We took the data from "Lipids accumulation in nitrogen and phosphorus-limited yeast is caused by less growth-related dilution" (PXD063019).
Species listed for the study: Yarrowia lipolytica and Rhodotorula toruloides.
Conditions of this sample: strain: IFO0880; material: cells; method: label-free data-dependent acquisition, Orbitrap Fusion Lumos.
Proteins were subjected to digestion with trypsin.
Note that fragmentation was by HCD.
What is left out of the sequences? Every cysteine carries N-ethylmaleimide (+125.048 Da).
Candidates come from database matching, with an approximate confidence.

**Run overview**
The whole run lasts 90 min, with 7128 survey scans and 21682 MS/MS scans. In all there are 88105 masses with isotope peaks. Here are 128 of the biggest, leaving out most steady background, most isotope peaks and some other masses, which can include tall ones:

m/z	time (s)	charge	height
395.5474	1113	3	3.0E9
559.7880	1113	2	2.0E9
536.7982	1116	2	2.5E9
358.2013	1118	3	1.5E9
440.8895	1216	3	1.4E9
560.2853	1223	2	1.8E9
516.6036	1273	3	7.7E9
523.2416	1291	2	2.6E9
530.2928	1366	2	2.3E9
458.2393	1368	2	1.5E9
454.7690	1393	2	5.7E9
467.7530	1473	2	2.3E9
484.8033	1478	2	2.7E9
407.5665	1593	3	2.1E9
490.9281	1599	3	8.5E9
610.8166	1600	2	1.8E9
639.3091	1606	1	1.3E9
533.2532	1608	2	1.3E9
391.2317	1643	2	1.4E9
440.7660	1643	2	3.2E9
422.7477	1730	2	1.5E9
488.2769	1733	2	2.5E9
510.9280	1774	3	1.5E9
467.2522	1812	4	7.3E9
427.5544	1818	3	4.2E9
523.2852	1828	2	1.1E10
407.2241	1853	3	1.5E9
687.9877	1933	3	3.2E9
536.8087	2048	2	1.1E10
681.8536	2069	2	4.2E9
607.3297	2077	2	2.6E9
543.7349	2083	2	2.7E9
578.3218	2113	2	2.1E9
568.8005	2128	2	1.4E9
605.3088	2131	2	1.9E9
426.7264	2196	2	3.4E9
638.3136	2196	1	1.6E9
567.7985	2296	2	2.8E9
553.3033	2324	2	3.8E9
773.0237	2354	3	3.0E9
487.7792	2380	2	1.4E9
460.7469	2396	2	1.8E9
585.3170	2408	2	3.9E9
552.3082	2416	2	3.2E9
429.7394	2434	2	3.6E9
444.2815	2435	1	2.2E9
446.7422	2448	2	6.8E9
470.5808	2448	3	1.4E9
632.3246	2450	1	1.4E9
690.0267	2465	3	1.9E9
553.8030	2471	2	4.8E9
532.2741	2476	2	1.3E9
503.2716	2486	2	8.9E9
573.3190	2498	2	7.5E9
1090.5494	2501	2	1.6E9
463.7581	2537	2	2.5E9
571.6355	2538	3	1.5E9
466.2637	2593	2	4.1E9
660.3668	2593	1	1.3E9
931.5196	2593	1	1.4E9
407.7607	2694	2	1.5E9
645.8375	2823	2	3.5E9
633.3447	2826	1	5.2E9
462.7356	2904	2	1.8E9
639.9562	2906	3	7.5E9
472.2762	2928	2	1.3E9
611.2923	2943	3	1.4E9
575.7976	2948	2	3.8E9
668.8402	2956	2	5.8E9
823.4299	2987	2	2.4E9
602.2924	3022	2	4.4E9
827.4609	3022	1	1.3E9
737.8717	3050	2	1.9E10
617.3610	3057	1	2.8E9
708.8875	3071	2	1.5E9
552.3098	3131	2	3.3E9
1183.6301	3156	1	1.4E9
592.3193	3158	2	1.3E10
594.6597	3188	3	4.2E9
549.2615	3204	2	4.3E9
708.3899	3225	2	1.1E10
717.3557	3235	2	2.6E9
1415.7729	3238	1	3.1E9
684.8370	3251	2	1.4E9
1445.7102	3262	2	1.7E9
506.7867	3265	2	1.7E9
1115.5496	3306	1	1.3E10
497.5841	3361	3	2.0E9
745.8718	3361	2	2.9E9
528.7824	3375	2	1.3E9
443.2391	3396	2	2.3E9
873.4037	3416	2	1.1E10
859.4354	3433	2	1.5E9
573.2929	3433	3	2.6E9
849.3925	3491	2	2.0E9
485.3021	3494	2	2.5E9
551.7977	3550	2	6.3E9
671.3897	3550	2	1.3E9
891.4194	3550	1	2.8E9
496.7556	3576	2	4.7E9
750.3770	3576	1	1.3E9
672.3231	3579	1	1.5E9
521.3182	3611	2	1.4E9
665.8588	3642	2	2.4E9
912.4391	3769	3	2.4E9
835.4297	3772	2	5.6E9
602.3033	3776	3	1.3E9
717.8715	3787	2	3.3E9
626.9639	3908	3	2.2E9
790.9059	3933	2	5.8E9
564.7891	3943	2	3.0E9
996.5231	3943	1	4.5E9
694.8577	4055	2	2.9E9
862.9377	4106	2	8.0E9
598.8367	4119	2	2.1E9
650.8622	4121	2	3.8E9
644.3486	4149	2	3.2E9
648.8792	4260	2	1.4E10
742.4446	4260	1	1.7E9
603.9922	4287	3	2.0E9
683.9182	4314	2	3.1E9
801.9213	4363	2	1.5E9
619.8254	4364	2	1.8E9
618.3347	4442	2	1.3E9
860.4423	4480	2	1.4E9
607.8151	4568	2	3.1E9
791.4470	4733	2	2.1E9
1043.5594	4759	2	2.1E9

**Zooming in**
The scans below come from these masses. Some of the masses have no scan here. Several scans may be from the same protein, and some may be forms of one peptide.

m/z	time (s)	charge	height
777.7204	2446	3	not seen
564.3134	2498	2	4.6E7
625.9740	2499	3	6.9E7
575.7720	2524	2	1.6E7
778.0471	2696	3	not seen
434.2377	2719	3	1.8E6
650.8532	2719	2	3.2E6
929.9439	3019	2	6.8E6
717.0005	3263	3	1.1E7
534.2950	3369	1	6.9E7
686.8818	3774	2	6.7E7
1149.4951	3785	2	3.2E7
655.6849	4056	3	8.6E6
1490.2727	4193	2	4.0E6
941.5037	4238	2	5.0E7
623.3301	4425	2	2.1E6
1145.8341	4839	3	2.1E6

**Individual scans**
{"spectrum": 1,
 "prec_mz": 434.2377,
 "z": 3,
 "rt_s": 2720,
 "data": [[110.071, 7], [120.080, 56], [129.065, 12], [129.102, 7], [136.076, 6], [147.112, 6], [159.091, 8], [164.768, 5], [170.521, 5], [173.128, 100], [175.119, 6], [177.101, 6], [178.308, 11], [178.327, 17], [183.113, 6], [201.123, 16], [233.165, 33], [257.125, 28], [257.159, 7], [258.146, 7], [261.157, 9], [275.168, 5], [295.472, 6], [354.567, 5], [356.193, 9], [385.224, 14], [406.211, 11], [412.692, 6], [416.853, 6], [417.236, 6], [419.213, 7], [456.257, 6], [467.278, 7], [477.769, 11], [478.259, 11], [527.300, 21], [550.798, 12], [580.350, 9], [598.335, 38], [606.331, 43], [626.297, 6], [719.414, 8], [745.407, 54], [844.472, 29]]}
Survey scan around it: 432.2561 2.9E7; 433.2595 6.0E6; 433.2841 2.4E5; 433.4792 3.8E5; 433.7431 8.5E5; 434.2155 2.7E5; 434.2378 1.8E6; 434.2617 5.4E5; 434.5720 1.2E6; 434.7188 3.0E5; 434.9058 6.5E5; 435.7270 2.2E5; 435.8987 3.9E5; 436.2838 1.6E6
Identified fragments:
147.112	y1
385.224	y3
456.257	y4
527.300	y5
598.335	y6
745.407	y7
844.472	y8
550.798	y11++
201.123	b2
258.146	b3
129.102	y1-H2O
477.769	y9-H2O++
478.259	y9-NH3++
183.113	b2-H2O
173.128	a2
129.065	int GA
257.125	int GAQ
356.193	int GAQV
110.071	imm H
120.080	imm F
Suggested sequence: SLGAQVFAAAHTK [0.99]

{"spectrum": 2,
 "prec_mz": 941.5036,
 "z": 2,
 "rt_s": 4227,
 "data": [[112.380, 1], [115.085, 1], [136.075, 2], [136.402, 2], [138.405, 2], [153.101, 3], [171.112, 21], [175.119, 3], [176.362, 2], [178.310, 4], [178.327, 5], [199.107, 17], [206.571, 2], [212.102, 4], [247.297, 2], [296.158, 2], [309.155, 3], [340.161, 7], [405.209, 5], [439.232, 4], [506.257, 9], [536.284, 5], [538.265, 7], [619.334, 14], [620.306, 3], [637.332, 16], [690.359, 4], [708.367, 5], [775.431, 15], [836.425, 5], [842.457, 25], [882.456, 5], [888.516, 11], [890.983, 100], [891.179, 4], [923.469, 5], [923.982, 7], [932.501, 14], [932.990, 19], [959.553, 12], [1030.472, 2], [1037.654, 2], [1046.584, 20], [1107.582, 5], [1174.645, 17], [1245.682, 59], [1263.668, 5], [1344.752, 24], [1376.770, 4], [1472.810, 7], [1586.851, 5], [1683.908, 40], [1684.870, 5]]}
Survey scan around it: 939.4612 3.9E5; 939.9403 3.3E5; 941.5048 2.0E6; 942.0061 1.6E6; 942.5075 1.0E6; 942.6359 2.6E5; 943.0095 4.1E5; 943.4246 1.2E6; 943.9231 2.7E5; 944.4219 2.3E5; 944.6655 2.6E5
Identified fragments:
175.119	y1
405.209	y3
506.257	y4
775.431	y7
888.516	y8
959.553	y9
1046.584	y10
1174.645	y11
1245.682	y12
1344.752	y13
1472.810	y14
1586.851	y15
1683.908	y16
842.457	y16++
890.983	y17++
199.107	b2
296.158	b3
538.265	b5
637.332	b6
708.367	b7
836.425	b8
923.469	b9
1107.582	b11
1263.668	b13
620.306	b6-NH3
690.359	b7-H2O
171.112	a2
932.501	precursor-H2O++
932.990	precursor-NH3++
212.102	int PN
309.155	int PPN
340.161	int PNQ
439.232	int PNQV
536.284	int PPNQV
Suggested sequence: TPPNQVAQSALGVLTTER [0.99]

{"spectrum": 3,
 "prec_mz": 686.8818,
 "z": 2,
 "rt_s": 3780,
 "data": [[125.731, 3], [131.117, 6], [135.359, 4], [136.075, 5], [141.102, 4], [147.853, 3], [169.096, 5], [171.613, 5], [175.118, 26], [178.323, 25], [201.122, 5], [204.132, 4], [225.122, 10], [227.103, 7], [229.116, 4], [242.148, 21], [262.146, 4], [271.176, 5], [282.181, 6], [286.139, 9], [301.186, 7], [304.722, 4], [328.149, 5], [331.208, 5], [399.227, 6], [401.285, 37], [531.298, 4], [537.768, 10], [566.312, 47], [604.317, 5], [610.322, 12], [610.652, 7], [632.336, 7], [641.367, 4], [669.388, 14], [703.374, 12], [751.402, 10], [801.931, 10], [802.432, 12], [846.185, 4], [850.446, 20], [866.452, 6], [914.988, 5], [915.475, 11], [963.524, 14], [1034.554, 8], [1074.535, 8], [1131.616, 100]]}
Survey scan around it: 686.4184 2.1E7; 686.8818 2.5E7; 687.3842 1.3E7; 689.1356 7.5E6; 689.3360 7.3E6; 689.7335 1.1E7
Identified fragments:
175.118	y1
331.208	y3
632.336	y6
703.374	y7
850.446	y8
963.524	y9
1034.554	y10
1131.616	y11
566.312	y11++
242.148	b2
225.122	b2-NH3
141.102	int PA-CO
169.096	int PA
282.181	int PAL
286.139	int EGV
Suggested sequence: IQPALFATAEGVR [0.99]

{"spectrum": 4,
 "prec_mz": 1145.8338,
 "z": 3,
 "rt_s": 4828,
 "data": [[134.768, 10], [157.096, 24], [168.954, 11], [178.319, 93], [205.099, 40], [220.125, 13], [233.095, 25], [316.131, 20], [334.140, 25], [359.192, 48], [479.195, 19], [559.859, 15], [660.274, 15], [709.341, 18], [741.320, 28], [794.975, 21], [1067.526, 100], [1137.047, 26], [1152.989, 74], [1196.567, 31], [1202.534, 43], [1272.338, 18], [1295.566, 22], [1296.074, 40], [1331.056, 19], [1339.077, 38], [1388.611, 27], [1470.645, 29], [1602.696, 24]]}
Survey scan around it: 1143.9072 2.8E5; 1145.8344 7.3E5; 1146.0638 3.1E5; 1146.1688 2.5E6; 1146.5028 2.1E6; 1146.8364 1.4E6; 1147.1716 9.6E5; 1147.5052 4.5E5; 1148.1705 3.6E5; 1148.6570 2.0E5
Identified fragments:
359.192	y3
1067.526	y10
1196.567	y11
1152.989	y20++
1202.534	y21++
1295.566	y22++
1339.077	y23++
1388.611	y24++
233.095	b2
334.140	b3
660.274	b5
316.131	b3-H2O
479.195	b4-H2O
741.320	b6-H2O
205.099	a2
157.096	int VG
1296.074	y22++ iso1
Suggested sequence: TMTYYVSWVGYNEEDNTWEPAANFHAPDK [0.90]

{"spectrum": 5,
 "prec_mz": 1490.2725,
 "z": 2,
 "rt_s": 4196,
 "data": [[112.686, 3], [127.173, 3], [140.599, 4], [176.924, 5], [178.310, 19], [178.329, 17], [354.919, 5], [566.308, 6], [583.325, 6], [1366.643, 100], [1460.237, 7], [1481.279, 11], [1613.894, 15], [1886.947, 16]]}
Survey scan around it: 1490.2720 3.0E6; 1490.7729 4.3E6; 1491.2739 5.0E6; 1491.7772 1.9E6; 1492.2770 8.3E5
Identified fragments:
1366.643	y13
1886.947	y19
583.325	b6
1613.894	b18
1481.279	precursor-H2O++
Suggested sequence: QQALAASVGGPLPGPGLVPPQGPNTNSNANR [0.60]

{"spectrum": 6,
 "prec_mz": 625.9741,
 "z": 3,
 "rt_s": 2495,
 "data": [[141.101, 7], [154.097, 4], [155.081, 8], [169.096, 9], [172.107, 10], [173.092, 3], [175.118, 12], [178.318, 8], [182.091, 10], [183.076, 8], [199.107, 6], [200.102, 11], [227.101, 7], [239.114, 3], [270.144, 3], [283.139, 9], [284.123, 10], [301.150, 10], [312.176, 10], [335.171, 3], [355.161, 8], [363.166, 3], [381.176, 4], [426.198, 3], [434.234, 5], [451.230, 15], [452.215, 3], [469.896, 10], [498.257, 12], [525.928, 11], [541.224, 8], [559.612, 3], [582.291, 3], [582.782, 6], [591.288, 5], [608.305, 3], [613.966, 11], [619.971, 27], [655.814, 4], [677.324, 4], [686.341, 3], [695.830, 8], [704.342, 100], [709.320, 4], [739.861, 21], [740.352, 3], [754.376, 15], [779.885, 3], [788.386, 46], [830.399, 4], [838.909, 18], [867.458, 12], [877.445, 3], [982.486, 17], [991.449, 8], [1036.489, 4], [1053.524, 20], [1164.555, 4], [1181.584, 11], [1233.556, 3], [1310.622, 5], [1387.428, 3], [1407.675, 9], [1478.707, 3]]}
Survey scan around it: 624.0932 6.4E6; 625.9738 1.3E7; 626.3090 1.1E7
Identified fragments:
175.118	y1
312.176	y2
498.257	y3
754.376	y5
867.458	y6
434.234	y6++
982.486	y7
1053.524	y8
1181.584	y9
591.288	y9++
1310.622	y10
655.814	y10++
1407.675	y11
704.342	y11++
1478.707	y12
739.861	y12++
788.386	y13++
525.928	y13+++
838.909	y14++
559.612	y14+++
200.102	b2
301.150	b3
608.305	y4-H2O
1036.489	y8-NH3
1164.555	y9-NH3
582.291	y9-H2O++
582.782	y9-NH3++
695.830	y11-NH3++
830.399	y14-NH3++
182.091	b2-H2O
183.076	b2-NH3
283.139	b3-H2O
284.123	b3-NH3
381.176	b4-NH3
451.230	b5-H2O
452.215	b5-NH3
677.324	b7-H2O
991.449	b10-H2O
172.107	a2
619.971	precursor-H2O+++
141.101	int PA-CO
155.081	int AT-H2O
169.096	int PA
173.092	int AT
199.107	int TP
227.101	int PE
270.144	int ATP
355.161	int PEQ
426.198	int APEQ
541.224	int PEQAD
Suggested sequence: QATPAPEQADLQQWHR [0.99]

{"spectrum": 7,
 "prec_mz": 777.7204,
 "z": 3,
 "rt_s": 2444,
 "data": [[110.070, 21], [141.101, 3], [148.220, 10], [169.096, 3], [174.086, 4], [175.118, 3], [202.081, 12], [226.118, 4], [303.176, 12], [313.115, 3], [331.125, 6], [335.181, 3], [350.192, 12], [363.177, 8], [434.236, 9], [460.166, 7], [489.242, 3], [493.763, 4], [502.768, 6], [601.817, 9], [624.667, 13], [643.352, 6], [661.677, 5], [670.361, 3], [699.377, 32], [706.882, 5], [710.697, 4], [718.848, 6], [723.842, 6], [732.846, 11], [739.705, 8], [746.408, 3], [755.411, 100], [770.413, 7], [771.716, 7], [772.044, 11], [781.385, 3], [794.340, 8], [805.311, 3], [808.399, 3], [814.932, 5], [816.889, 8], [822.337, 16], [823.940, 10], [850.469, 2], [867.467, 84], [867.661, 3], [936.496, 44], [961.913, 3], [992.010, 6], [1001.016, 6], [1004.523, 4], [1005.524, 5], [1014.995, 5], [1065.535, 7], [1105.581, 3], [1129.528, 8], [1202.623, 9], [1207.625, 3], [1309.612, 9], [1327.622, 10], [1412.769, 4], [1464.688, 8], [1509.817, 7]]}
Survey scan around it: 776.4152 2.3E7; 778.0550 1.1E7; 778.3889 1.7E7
Identified fragments:
175.118	y1
303.176	y2
489.242	y4
699.377	y6
350.192	y6++
770.413	y7
867.467	y8
434.236	y8++
1004.523	y9
502.768	y9++
1105.581	y10
1202.623	y11
601.817	y11++
1412.769	y13
706.882	y13++
1509.817	y14
755.411	y14++
823.940	y15++
936.496	y17++
1001.016	y18++
1065.535	y19++
710.697	y19+++
739.705	y20+++
202.081	b2
331.125	b3
460.166	b4
822.337	b7
1129.528	b10
1327.622	b12
1464.688	b13
732.846	b13++
816.889	b15++
1014.995	b19++
493.763	y9-H2O++
746.408	y14-H2O++
814.932	y15-H2O++
992.010	y18-H2O++
313.115	b3-H2O
805.311	b7-NH3
1309.612	b12-H2O
723.842	b13-H2O++
174.086	a2
794.340	a7
771.716	precursor-H2O+++
772.044	precursor-NH3+++
141.101	int PA-CO
169.096	int PA
226.118	int PQ
363.177	int PQH
643.352	int PPLPTH
670.361	int PQHPPL
110.070	imm H
Suggested sequence: NSEEPQHPPLPTHPAPLGEQR [0.99]

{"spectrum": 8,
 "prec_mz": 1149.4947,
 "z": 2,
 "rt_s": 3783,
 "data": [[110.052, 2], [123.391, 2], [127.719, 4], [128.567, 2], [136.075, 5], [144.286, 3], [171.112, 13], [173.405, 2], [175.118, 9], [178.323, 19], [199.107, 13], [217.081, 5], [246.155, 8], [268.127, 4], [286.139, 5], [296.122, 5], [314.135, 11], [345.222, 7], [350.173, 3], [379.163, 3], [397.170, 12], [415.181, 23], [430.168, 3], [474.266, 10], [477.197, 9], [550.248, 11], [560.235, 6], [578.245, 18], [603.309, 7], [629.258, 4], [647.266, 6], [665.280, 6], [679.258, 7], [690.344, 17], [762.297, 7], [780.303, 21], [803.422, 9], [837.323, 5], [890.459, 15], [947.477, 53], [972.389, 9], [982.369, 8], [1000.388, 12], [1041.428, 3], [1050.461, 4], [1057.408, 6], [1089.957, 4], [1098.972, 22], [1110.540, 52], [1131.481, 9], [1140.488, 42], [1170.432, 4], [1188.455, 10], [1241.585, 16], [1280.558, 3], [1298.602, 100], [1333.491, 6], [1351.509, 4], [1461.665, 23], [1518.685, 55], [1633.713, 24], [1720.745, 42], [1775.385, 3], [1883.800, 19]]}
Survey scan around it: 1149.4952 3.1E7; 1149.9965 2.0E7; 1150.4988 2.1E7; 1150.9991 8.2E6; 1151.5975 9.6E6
Identified fragments:
175.118	y1
246.155	y2
345.222	y3
474.266	y4
603.309	y5
690.344	y6
803.422	y7
890.459	y8
947.477	y9
1110.540	y10
1241.585	y11
1298.602	y12
1461.665	y13
1518.685	y14
1633.713	y15
1720.745	y16
1883.800	y17
1098.972	y20++
199.107	b2
286.139	b3
415.181	b4
578.245	b5
665.280	b6
780.303	b7
837.323	b8
1000.388	b9
1057.408	b10
1188.455	b11
1351.509	b12
1089.957	y20-H2O++
268.127	b3-H2O
397.170	b4-H2O
560.235	b5-H2O
647.266	b6-H2O
762.297	b7-H2O
982.369	b9-H2O
1170.432	b11-H2O
1333.491	b12-H2O
171.112	a2
550.248	a5
972.389	a9
1140.488	precursor-H2O++
217.081	int SE
296.122	int PSE-H2O
314.135	int PSE
477.197	int PSEY
679.258	int PSEYSD
136.075	imm Y
Suggested sequence: TPSEYSDGYGMYGSLSEEVAR [0.99]

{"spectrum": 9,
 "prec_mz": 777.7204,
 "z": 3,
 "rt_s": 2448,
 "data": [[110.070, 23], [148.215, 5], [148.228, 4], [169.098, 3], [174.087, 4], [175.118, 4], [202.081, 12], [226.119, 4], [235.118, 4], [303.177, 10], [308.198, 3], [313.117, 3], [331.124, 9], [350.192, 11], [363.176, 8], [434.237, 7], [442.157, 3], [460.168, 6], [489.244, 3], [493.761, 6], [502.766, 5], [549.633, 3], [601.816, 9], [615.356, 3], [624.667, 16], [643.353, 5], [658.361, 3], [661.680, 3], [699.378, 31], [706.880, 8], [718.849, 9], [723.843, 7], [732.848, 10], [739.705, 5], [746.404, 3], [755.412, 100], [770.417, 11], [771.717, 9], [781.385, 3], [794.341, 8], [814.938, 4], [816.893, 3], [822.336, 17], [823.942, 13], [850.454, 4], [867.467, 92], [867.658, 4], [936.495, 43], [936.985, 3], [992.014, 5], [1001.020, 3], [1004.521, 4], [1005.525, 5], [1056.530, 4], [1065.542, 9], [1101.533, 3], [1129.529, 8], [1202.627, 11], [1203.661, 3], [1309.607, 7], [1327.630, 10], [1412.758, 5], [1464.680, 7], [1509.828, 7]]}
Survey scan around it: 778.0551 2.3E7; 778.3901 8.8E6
The same precursor as scan 7 and at about the same time. Recurring here: that scan's y13++, y14, y14++, y15++, y17++, y18++, y19++ and y20+++.
Identified fragments:
175.118	y1
303.177	y2
489.244	y4
699.378	y6
350.192	y6++
770.417	y7
867.467	y8
434.237	y8++
1004.521	y9
502.766	y9++
1202.627	y11
601.816	y11++
658.361	y12++
1412.758	y13
706.880	y13++
1509.828	y14
755.412	y14++
823.942	y15++
936.495	y17++
1001.020	y18++
1065.542	y19++
739.705	y20+++
202.081	b2
331.124	b3
460.168	b4
822.336	b7
1129.529	b10
1327.630	b12
1464.680	b13
732.848	b13++
781.385	b14++
816.893	b15++
850.454	y8-NH3
493.761	y9-H2O++
746.404	y14-H2O++
814.938	y15-H2O++
992.014	y18-H2O++
1056.530	y19-H2O++
313.117	b3-H2O
442.157	b4-H2O
1309.607	b12-H2O
723.843	b13-H2O++
174.087	a2
794.341	a7
1101.533	a10
771.717	precursor-H2O+++
169.098	int PA
226.119	int PQ
235.118	int HP
308.198	int PPL
363.176	int PQH
643.353	int PPLPTH
110.070	imm H
1005.525	y9 iso1
Suggested sequence: NSEEPQHPPLPTHPAPLGEQR [0.99]

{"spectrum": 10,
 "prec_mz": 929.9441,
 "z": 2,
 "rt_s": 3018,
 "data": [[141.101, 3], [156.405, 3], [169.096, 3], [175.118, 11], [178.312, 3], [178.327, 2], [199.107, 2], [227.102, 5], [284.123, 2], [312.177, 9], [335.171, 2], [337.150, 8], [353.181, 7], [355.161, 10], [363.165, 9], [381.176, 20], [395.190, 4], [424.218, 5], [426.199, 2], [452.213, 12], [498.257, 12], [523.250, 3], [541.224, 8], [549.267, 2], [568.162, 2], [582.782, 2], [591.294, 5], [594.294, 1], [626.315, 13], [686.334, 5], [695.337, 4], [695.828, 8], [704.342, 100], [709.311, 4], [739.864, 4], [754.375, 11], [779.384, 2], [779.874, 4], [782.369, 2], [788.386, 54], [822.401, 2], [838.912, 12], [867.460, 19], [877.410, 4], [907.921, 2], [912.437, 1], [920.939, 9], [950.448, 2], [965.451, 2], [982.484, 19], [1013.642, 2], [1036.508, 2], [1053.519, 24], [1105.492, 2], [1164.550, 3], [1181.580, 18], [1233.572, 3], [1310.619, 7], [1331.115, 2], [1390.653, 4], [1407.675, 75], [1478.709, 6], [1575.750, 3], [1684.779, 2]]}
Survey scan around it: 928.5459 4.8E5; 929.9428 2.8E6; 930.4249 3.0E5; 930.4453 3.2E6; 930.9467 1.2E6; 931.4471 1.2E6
Relative to scan 6, the neutral mass is about 17.03 Da lighter. Shared peaks include that scan's y9++, y10, y11, y11++, y12, y12++, y13++ and y14++. Shifted by that mass: that scan's b3 to 284.123.
Identified fragments:
175.118	y1
312.177	y2
498.257	y3
626.315	y4
754.375	y5
867.460	y6
982.484	y7
1053.519	y8
1181.580	y9
591.294	y9++
1310.619	y10
1407.675	y11
704.342	y11++
1478.709	y12
739.864	y12++
788.386	y13++
838.912	y14++
284.123	b3
381.176	b4
452.213	b5
549.267	b6
877.410	b9
1233.572	b12
1684.779	b15
965.451	y7-NH3
1164.550	y9-NH3
582.782	y9-NH3++
1390.653	y11-NH3
695.337	y11-H2O++
695.828	y11-NH3++
779.384	y13-H2O++
779.874	y13-NH3++
363.165	b4-H2O
353.181	a4
424.218	a5
920.939	precursor-H2O++
141.101	int PA-CO
169.096	int PA
199.107	int TP
227.102	int PE
337.150	int PEQ-H2O
355.161	int PEQ
395.190	int PAPE
426.199	int APEQ
523.250	int PAPEQ
541.224	int PEQAD
Suggested sequence: (pyro)-QATPAPEQADLQQWHR [0.99]

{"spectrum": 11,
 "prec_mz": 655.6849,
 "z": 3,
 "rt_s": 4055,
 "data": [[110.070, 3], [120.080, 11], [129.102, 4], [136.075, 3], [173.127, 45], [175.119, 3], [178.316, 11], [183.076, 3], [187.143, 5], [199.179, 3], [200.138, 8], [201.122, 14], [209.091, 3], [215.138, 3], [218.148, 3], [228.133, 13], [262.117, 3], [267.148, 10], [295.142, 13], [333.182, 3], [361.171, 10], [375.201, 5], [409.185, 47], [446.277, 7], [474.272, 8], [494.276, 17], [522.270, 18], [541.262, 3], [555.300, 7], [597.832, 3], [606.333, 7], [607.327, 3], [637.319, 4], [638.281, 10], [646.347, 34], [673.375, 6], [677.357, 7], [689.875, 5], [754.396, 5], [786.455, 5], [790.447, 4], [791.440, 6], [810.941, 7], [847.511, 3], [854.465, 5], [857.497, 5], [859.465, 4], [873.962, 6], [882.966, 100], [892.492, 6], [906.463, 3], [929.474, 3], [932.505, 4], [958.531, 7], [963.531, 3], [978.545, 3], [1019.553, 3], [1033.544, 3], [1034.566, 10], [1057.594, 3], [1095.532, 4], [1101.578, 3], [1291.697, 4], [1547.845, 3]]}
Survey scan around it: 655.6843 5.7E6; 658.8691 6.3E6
Identified fragments:
218.148	y2
333.182	y3
859.465	y8
958.531	y9
1057.594	y10
597.832	y11++
1291.697	y12
689.875	y13++
754.396	y14++
810.941	y15++
854.465	y16++
882.966	y17++
932.505	y18++
201.122	b2
129.102	y1-H2O
200.138	y2-H2O
873.962	y17-H2O++
173.127	a2
228.133	int VAG
110.070	imm H
Suggested sequence: TVGSLESPHVVIVAGWDAK [0.99]

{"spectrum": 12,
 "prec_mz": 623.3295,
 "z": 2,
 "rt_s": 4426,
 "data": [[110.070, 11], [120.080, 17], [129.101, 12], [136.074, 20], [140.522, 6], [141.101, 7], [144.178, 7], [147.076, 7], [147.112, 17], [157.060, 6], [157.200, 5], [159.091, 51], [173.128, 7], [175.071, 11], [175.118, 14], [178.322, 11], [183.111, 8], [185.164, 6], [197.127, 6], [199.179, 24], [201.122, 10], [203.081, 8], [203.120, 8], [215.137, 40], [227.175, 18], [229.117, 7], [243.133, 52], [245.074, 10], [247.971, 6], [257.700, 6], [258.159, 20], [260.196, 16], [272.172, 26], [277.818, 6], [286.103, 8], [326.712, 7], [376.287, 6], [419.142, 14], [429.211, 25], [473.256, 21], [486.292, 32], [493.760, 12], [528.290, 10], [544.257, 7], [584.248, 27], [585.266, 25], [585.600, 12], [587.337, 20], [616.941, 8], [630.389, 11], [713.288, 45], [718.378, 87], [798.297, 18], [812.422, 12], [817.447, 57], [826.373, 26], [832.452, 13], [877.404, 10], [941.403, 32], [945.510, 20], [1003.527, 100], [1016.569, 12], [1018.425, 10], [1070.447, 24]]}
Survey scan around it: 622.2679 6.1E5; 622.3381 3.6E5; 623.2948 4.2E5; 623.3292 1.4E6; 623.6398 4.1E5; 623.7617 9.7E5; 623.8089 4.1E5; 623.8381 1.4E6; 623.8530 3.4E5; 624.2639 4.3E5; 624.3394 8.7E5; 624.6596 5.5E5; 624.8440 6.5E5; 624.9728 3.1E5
Identified fragments:
147.112	y1
260.196	y2
486.292	y4
587.337	y5
718.378	y6
817.447	y7
1003.527	y8
243.133	b2
429.211	b3
129.101	y1-H2O
215.137	a2
159.091	imm W
Suggested sequence: LEWVMTPELK [0.98]

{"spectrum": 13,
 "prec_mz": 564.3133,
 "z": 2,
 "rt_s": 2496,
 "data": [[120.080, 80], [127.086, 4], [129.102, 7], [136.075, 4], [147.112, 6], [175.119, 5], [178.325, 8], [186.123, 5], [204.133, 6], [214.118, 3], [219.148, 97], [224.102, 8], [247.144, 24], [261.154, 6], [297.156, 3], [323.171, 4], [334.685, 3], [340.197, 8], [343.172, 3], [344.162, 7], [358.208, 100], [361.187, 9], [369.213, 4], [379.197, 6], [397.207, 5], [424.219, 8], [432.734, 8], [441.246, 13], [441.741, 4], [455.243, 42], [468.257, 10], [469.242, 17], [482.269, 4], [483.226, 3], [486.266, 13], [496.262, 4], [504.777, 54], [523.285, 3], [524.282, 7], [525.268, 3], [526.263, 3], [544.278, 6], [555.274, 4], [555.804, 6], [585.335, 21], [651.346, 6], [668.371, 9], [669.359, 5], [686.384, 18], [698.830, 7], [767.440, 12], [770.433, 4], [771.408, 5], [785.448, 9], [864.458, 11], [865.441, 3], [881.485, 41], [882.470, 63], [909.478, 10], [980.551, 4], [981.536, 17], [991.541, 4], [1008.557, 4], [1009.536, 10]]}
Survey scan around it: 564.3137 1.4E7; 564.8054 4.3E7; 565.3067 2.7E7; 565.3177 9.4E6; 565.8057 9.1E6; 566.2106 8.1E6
Identified fragments: none
Suggested sequence: no reliable match

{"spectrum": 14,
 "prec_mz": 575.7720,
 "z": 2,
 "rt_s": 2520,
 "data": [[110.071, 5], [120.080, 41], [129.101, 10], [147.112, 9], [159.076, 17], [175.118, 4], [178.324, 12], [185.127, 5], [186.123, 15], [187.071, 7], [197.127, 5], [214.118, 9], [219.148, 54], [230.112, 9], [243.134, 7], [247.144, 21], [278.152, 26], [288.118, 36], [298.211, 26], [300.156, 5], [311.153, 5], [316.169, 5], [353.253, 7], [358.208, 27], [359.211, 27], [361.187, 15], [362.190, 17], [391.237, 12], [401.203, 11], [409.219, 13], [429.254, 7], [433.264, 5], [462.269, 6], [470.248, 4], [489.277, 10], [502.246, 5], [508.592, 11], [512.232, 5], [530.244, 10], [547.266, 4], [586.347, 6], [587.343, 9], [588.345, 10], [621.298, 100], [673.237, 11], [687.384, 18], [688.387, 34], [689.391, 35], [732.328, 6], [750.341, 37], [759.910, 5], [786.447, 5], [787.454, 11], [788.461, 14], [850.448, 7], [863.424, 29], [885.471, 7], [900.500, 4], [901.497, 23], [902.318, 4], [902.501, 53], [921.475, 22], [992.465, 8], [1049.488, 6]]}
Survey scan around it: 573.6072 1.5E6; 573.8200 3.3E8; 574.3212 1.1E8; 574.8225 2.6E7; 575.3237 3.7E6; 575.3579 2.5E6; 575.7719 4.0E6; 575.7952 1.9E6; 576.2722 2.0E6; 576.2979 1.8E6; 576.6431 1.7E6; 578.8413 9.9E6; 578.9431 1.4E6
Identified fragments:
175.118	y1
409.219	y3
621.298	y5
311.153	y5++
750.341	y6
863.424	y7
992.465	y8
1049.488	y9
159.076	b2
288.118	b3
401.203	b4
530.244	b5
732.328	y6-H2O
512.232	b5-H2O
502.246	a5
300.156	int GEL
120.080	imm F
Suggested sequence: TGELEPDSFR [0.99]

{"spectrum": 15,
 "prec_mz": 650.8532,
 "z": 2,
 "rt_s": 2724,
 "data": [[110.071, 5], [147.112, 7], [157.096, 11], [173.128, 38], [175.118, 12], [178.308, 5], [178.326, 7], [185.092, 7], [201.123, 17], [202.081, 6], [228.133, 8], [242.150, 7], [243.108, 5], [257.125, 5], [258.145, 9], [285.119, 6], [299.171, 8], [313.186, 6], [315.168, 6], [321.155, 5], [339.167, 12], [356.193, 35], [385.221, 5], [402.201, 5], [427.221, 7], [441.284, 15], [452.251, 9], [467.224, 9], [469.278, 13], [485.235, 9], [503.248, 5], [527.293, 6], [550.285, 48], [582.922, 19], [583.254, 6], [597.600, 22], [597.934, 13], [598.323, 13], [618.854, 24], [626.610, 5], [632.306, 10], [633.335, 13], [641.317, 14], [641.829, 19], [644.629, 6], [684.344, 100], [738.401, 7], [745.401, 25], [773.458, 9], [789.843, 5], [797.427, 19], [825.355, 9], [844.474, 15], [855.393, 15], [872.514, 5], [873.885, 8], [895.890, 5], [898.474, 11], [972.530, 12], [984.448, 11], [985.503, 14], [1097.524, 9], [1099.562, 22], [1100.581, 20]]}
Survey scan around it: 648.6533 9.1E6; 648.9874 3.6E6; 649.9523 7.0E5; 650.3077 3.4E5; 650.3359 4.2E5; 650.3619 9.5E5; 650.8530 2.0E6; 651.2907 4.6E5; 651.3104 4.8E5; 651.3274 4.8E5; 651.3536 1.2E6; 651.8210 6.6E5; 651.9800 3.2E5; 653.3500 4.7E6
Same neutral mass as scan 1, in a different charge state and at about the same time. The peaks in common include scan 1's b2, b3, y1, y3, y5, y6, y7 and y8.
Identified fragments:
147.112	y1
385.221	y3
527.293	y5
598.323	y6
745.401	y7
844.474	y8
972.530	y9
1100.581	y11
201.123	b2
258.145	b3
898.474	b10-H2O
173.128	a2
242.150	int LGA
257.125	int GAQ
299.171	int AQV
356.193	int GAQV
110.071	imm H
Suggested sequence: SLGAQVFAAAHTK [0.99]

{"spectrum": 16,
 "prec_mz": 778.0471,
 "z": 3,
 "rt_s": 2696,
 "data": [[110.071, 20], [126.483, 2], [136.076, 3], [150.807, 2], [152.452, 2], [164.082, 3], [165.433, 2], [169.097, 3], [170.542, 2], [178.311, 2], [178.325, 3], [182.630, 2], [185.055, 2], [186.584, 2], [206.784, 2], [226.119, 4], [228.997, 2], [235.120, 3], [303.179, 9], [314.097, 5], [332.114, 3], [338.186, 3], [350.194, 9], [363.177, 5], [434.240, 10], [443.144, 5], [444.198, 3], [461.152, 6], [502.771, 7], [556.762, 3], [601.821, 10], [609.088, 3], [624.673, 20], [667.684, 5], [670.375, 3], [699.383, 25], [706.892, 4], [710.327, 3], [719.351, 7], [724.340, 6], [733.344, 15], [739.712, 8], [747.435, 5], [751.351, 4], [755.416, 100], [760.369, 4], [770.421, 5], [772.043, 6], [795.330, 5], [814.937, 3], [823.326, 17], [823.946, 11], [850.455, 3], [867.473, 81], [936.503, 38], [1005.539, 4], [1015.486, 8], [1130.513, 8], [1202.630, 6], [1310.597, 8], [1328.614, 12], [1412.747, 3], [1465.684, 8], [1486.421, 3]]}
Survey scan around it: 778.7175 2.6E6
Compared with scan 7, this peptide measures about 0.98 Da heavier. Shared peaks include scan 7's y9++, y11, y11++, y13++, y14++, y15++, y17++ and y20+++. Shifted by that mass: that scan's b3 to 332.114, b4 to 461.152, b7 to 823.326, b10 to 1130.513, b12 to 1328.614.
Identified fragments:
303.179	y2
699.383	y6
350.194	y6++
770.421	y7
867.473	y8
434.240	y8++
502.771	y9++
1202.630	y11
601.821	y11++
706.892	y13++
755.416	y14++
823.946	y15++
936.503	y17++
667.684	y18+++
739.712	y20+++
332.114	b3
461.152	b4
823.326	b7
1130.513	b10
1328.614	b12
1465.684	b13
733.344	b13++
1015.486	b19++
850.455	y8-NH3
814.937	y15-H2O++
185.055	b2-H2O
314.097	b3-H2O
443.144	b4-H2O
556.762	b10-H2O++
1310.597	b12-H2O
724.340	b13-H2O++
795.330	a7
772.043	precursor-H2O+++
169.097	int PA
226.119	int PQ
235.120	int HP
363.177	int PQH
670.375	int PQHPPL
110.071	imm H
Suggested sequence: N(deam)SEEPQHPPLPTHPAPLGEQR [0.99]

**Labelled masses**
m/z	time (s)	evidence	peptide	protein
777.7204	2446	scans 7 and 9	NSEEPQHPPLPTHPAPLGEQR	BY PROTMAP: gi|472582264|gb|EMS19960.1| SH3 domain protein [Rhodosporidium toruloides NP11] gi|647399630|emb|CDR44528.1| RHTO0S09e05622g1_1 [Rhodosporidium toruloides] (A0A0K3CMR4)
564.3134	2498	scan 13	not assigned	-
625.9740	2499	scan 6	QATPAPEQADLQQWHR	BY PROTMAP: gi|472587392|gb|EMS24891.1| DNA topoisomerase 2-associated protein PAT1 [Rhodosporidium toruloides NP11] gi|647401322|emb|CDR47487.1| RHTO0S14e04192g1_1 [Rhodosporidium toruloides] (A0A0K3C7F9)
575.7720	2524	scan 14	TGELEPDSFR	BY PROTMAP: gi|472583813|gb|EMS21437.1| carnitine O-acetyltransferase [Rhodosporidium toruloides NP11] gi|647402230|emb|CDR48512.1| RHTO0S18e01684g1_1 [Rhodosporidium toruloides] (A0A0K3C9K2)
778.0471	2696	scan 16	N(deam)SEEPQHPPLPTHPAPLGEQR	BY PROTMAP: gi|472582264|gb|EMS19960.1| SH3 domain protein [Rhodosporidium toruloides NP11] gi|647399630|emb|CDR44528.1| RHTO0S09e05622g1_1 [Rhodosporidium toruloides] (A0A0K3CMR4)
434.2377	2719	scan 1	SLGAQVFAAAHTK	BY PROTMAP: gi|472582264|gb|EMS19960.1| SH3 domain protein [Rhodosporidium toruloides NP11] gi|647399630|emb|CDR44528.1| RHTO0S09e05622g1_1 [Rhodosporidium toruloides] (A0A0K3CMR4)
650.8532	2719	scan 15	SLGAQVFAAAHTK	BY PROTMAP: gi|472582264|gb|EMS19960.1| SH3 domain protein [Rhodosporidium toruloides NP11] gi|647399630|emb|CDR44528.1| RHTO0S09e05622g1_1 [Rhodosporidium toruloides] (A0A0K3CMR4)
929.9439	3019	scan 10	(pyro)-QATPAPEQADLQQWHR	BY PROTMAP: gi|472587392|gb|EMS24891.1| DNA topoisomerase 2-associated protein PAT1 [Rhodosporidium toruloides NP11] gi|647401322|emb|CDR47487.1| RHTO0S14e04192g1_1 [Rhodosporidium toruloides] (A0A0K3C7F9)
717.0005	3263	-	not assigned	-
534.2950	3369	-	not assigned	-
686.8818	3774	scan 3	IQPALFATAEGVR	BY PROTMAP: gi|472587392|gb|EMS24891.1| DNA topoisomerase 2-associated protein PAT1 [Rhodosporidium toruloides NP11] gi|647401322|emb|CDR47487.1| RHTO0S14e04192g1_1 [Rhodosporidium toruloides] (A0A0K3C7F9)
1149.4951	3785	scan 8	TPSEYSDGYGMYGSLSEEVAR	BY PROTMAP: gi|472583813|gb|EMS21437.1| carnitine O-acetyltransferase [Rhodosporidium toruloides NP11] gi|647402230|emb|CDR48512.1| RHTO0S18e01684g1_1 [Rhodosporidium toruloides] (A0A0K3C9K2)
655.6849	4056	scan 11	TVGSLESPHVVIVAGWDAK	BY PROTMAP: gi|472582264|gb|EMS19960.1| SH3 domain protein [Rhodosporidium toruloides NP11] gi|647399630|emb|CDR44528.1| RHTO0S09e05622g1_1 [Rhodosporidium toruloides] (A0A0K3CMR4)
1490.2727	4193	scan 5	QQALAASVGGPLPGPGLVPPQGPNTNSNANR (uncertain)	BY PROTMAP: gi|472587392|gb|EMS24891.1| DNA topoisomerase 2-associated protein PAT1 [Rhodosporidium toruloides NP11] gi|647401322|emb|CDR47487.1| RHTO0S14e04192g1_1 [Rhodosporidium toruloides] (A0A0K3C7F9), if the peptide is right
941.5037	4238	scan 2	TPPNQVAQSALGVLTTER	BY PROTMAP: gi|472583813|gb|EMS21437.1| carnitine O-acetyltransferase [Rhodosporidium toruloides NP11] gi|647402230|emb|CDR48512.1| RHTO0S18e01684g1_1 [Rhodosporidium toruloides] (A0A0K3C9K2)
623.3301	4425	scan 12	LEWVMTPELK	BY PROTMAP: gi|472583813|gb|EMS21437.1| carnitine O-acetyltransferase [Rhodosporidium toruloides NP11] gi|647402230|emb|CDR48512.1| RHTO0S18e01684g1_1 [Rhodosporidium toruloides] (A0A0K3C9K2)
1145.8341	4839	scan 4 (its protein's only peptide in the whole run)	TMTYYVSWVGYNEEDNTWEPAANFHAPDK	BY PROTMAP: gi|472580654|gb|EMS18438.1| Chromo domain containing protein [Rhodosporidium toruloides NP11] gi|647397141|emb|CDR39941.1| RHTO0S04e12310g1_1 [Rhodosporidium toruloides] (A0A0K3CIL0) (rests on one peptide)

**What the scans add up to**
- Scans 1, 7, 9, 11, 15 and 16: 3 peptides of BY PROTMAP: gi|472582264|gb|EMS19960.1| SH3 domain protein [Rhodosporidium toruloides NP11] gi|647399630|emb|CDR44528.1| RHTO0S09e05622g1_1 [Rhodosporidium toruloides] (FGENESH: predicted gene_11.112, A0A0K3CMR4). These scans cover residues 723-743, 1195-1207 and 1284-1302 of its 1345 residues.
- Scans 2, 8, 12 and 14: 4 peptides of BY PROTMAP: gi|472583813|gb|EMS21437.1| carnitine O-acetyltransferase [Rhodosporidium toruloides NP11] gi|647402230|emb|CDR48512.1| RHTO0S18e01684g1_1 [Rhodosporidium toruloides] (FGENESH: predicted gene_4.66, A0A0K3C9K2). These scans cover residues 148-157, 233-250, 406-415 and 710-730 of its 754 residues.
- Scans 3, 6 and 10: 2 peptides of BY PROTMAP: gi|472587392|gb|EMS24891.1| DNA topoisomerase 2-associated protein PAT1 [Rhodosporidium toruloides NP11] gi|647401322|emb|CDR47487.1| RHTO0S14e04192g1_1 [Rhodosporidium toruloides] (FGENESH: predicted gene_2.669, A0A0K3C7F9). These scans cover residues 677-689 and 877-892 of its 1023 residues. Scan 5 may belong here too.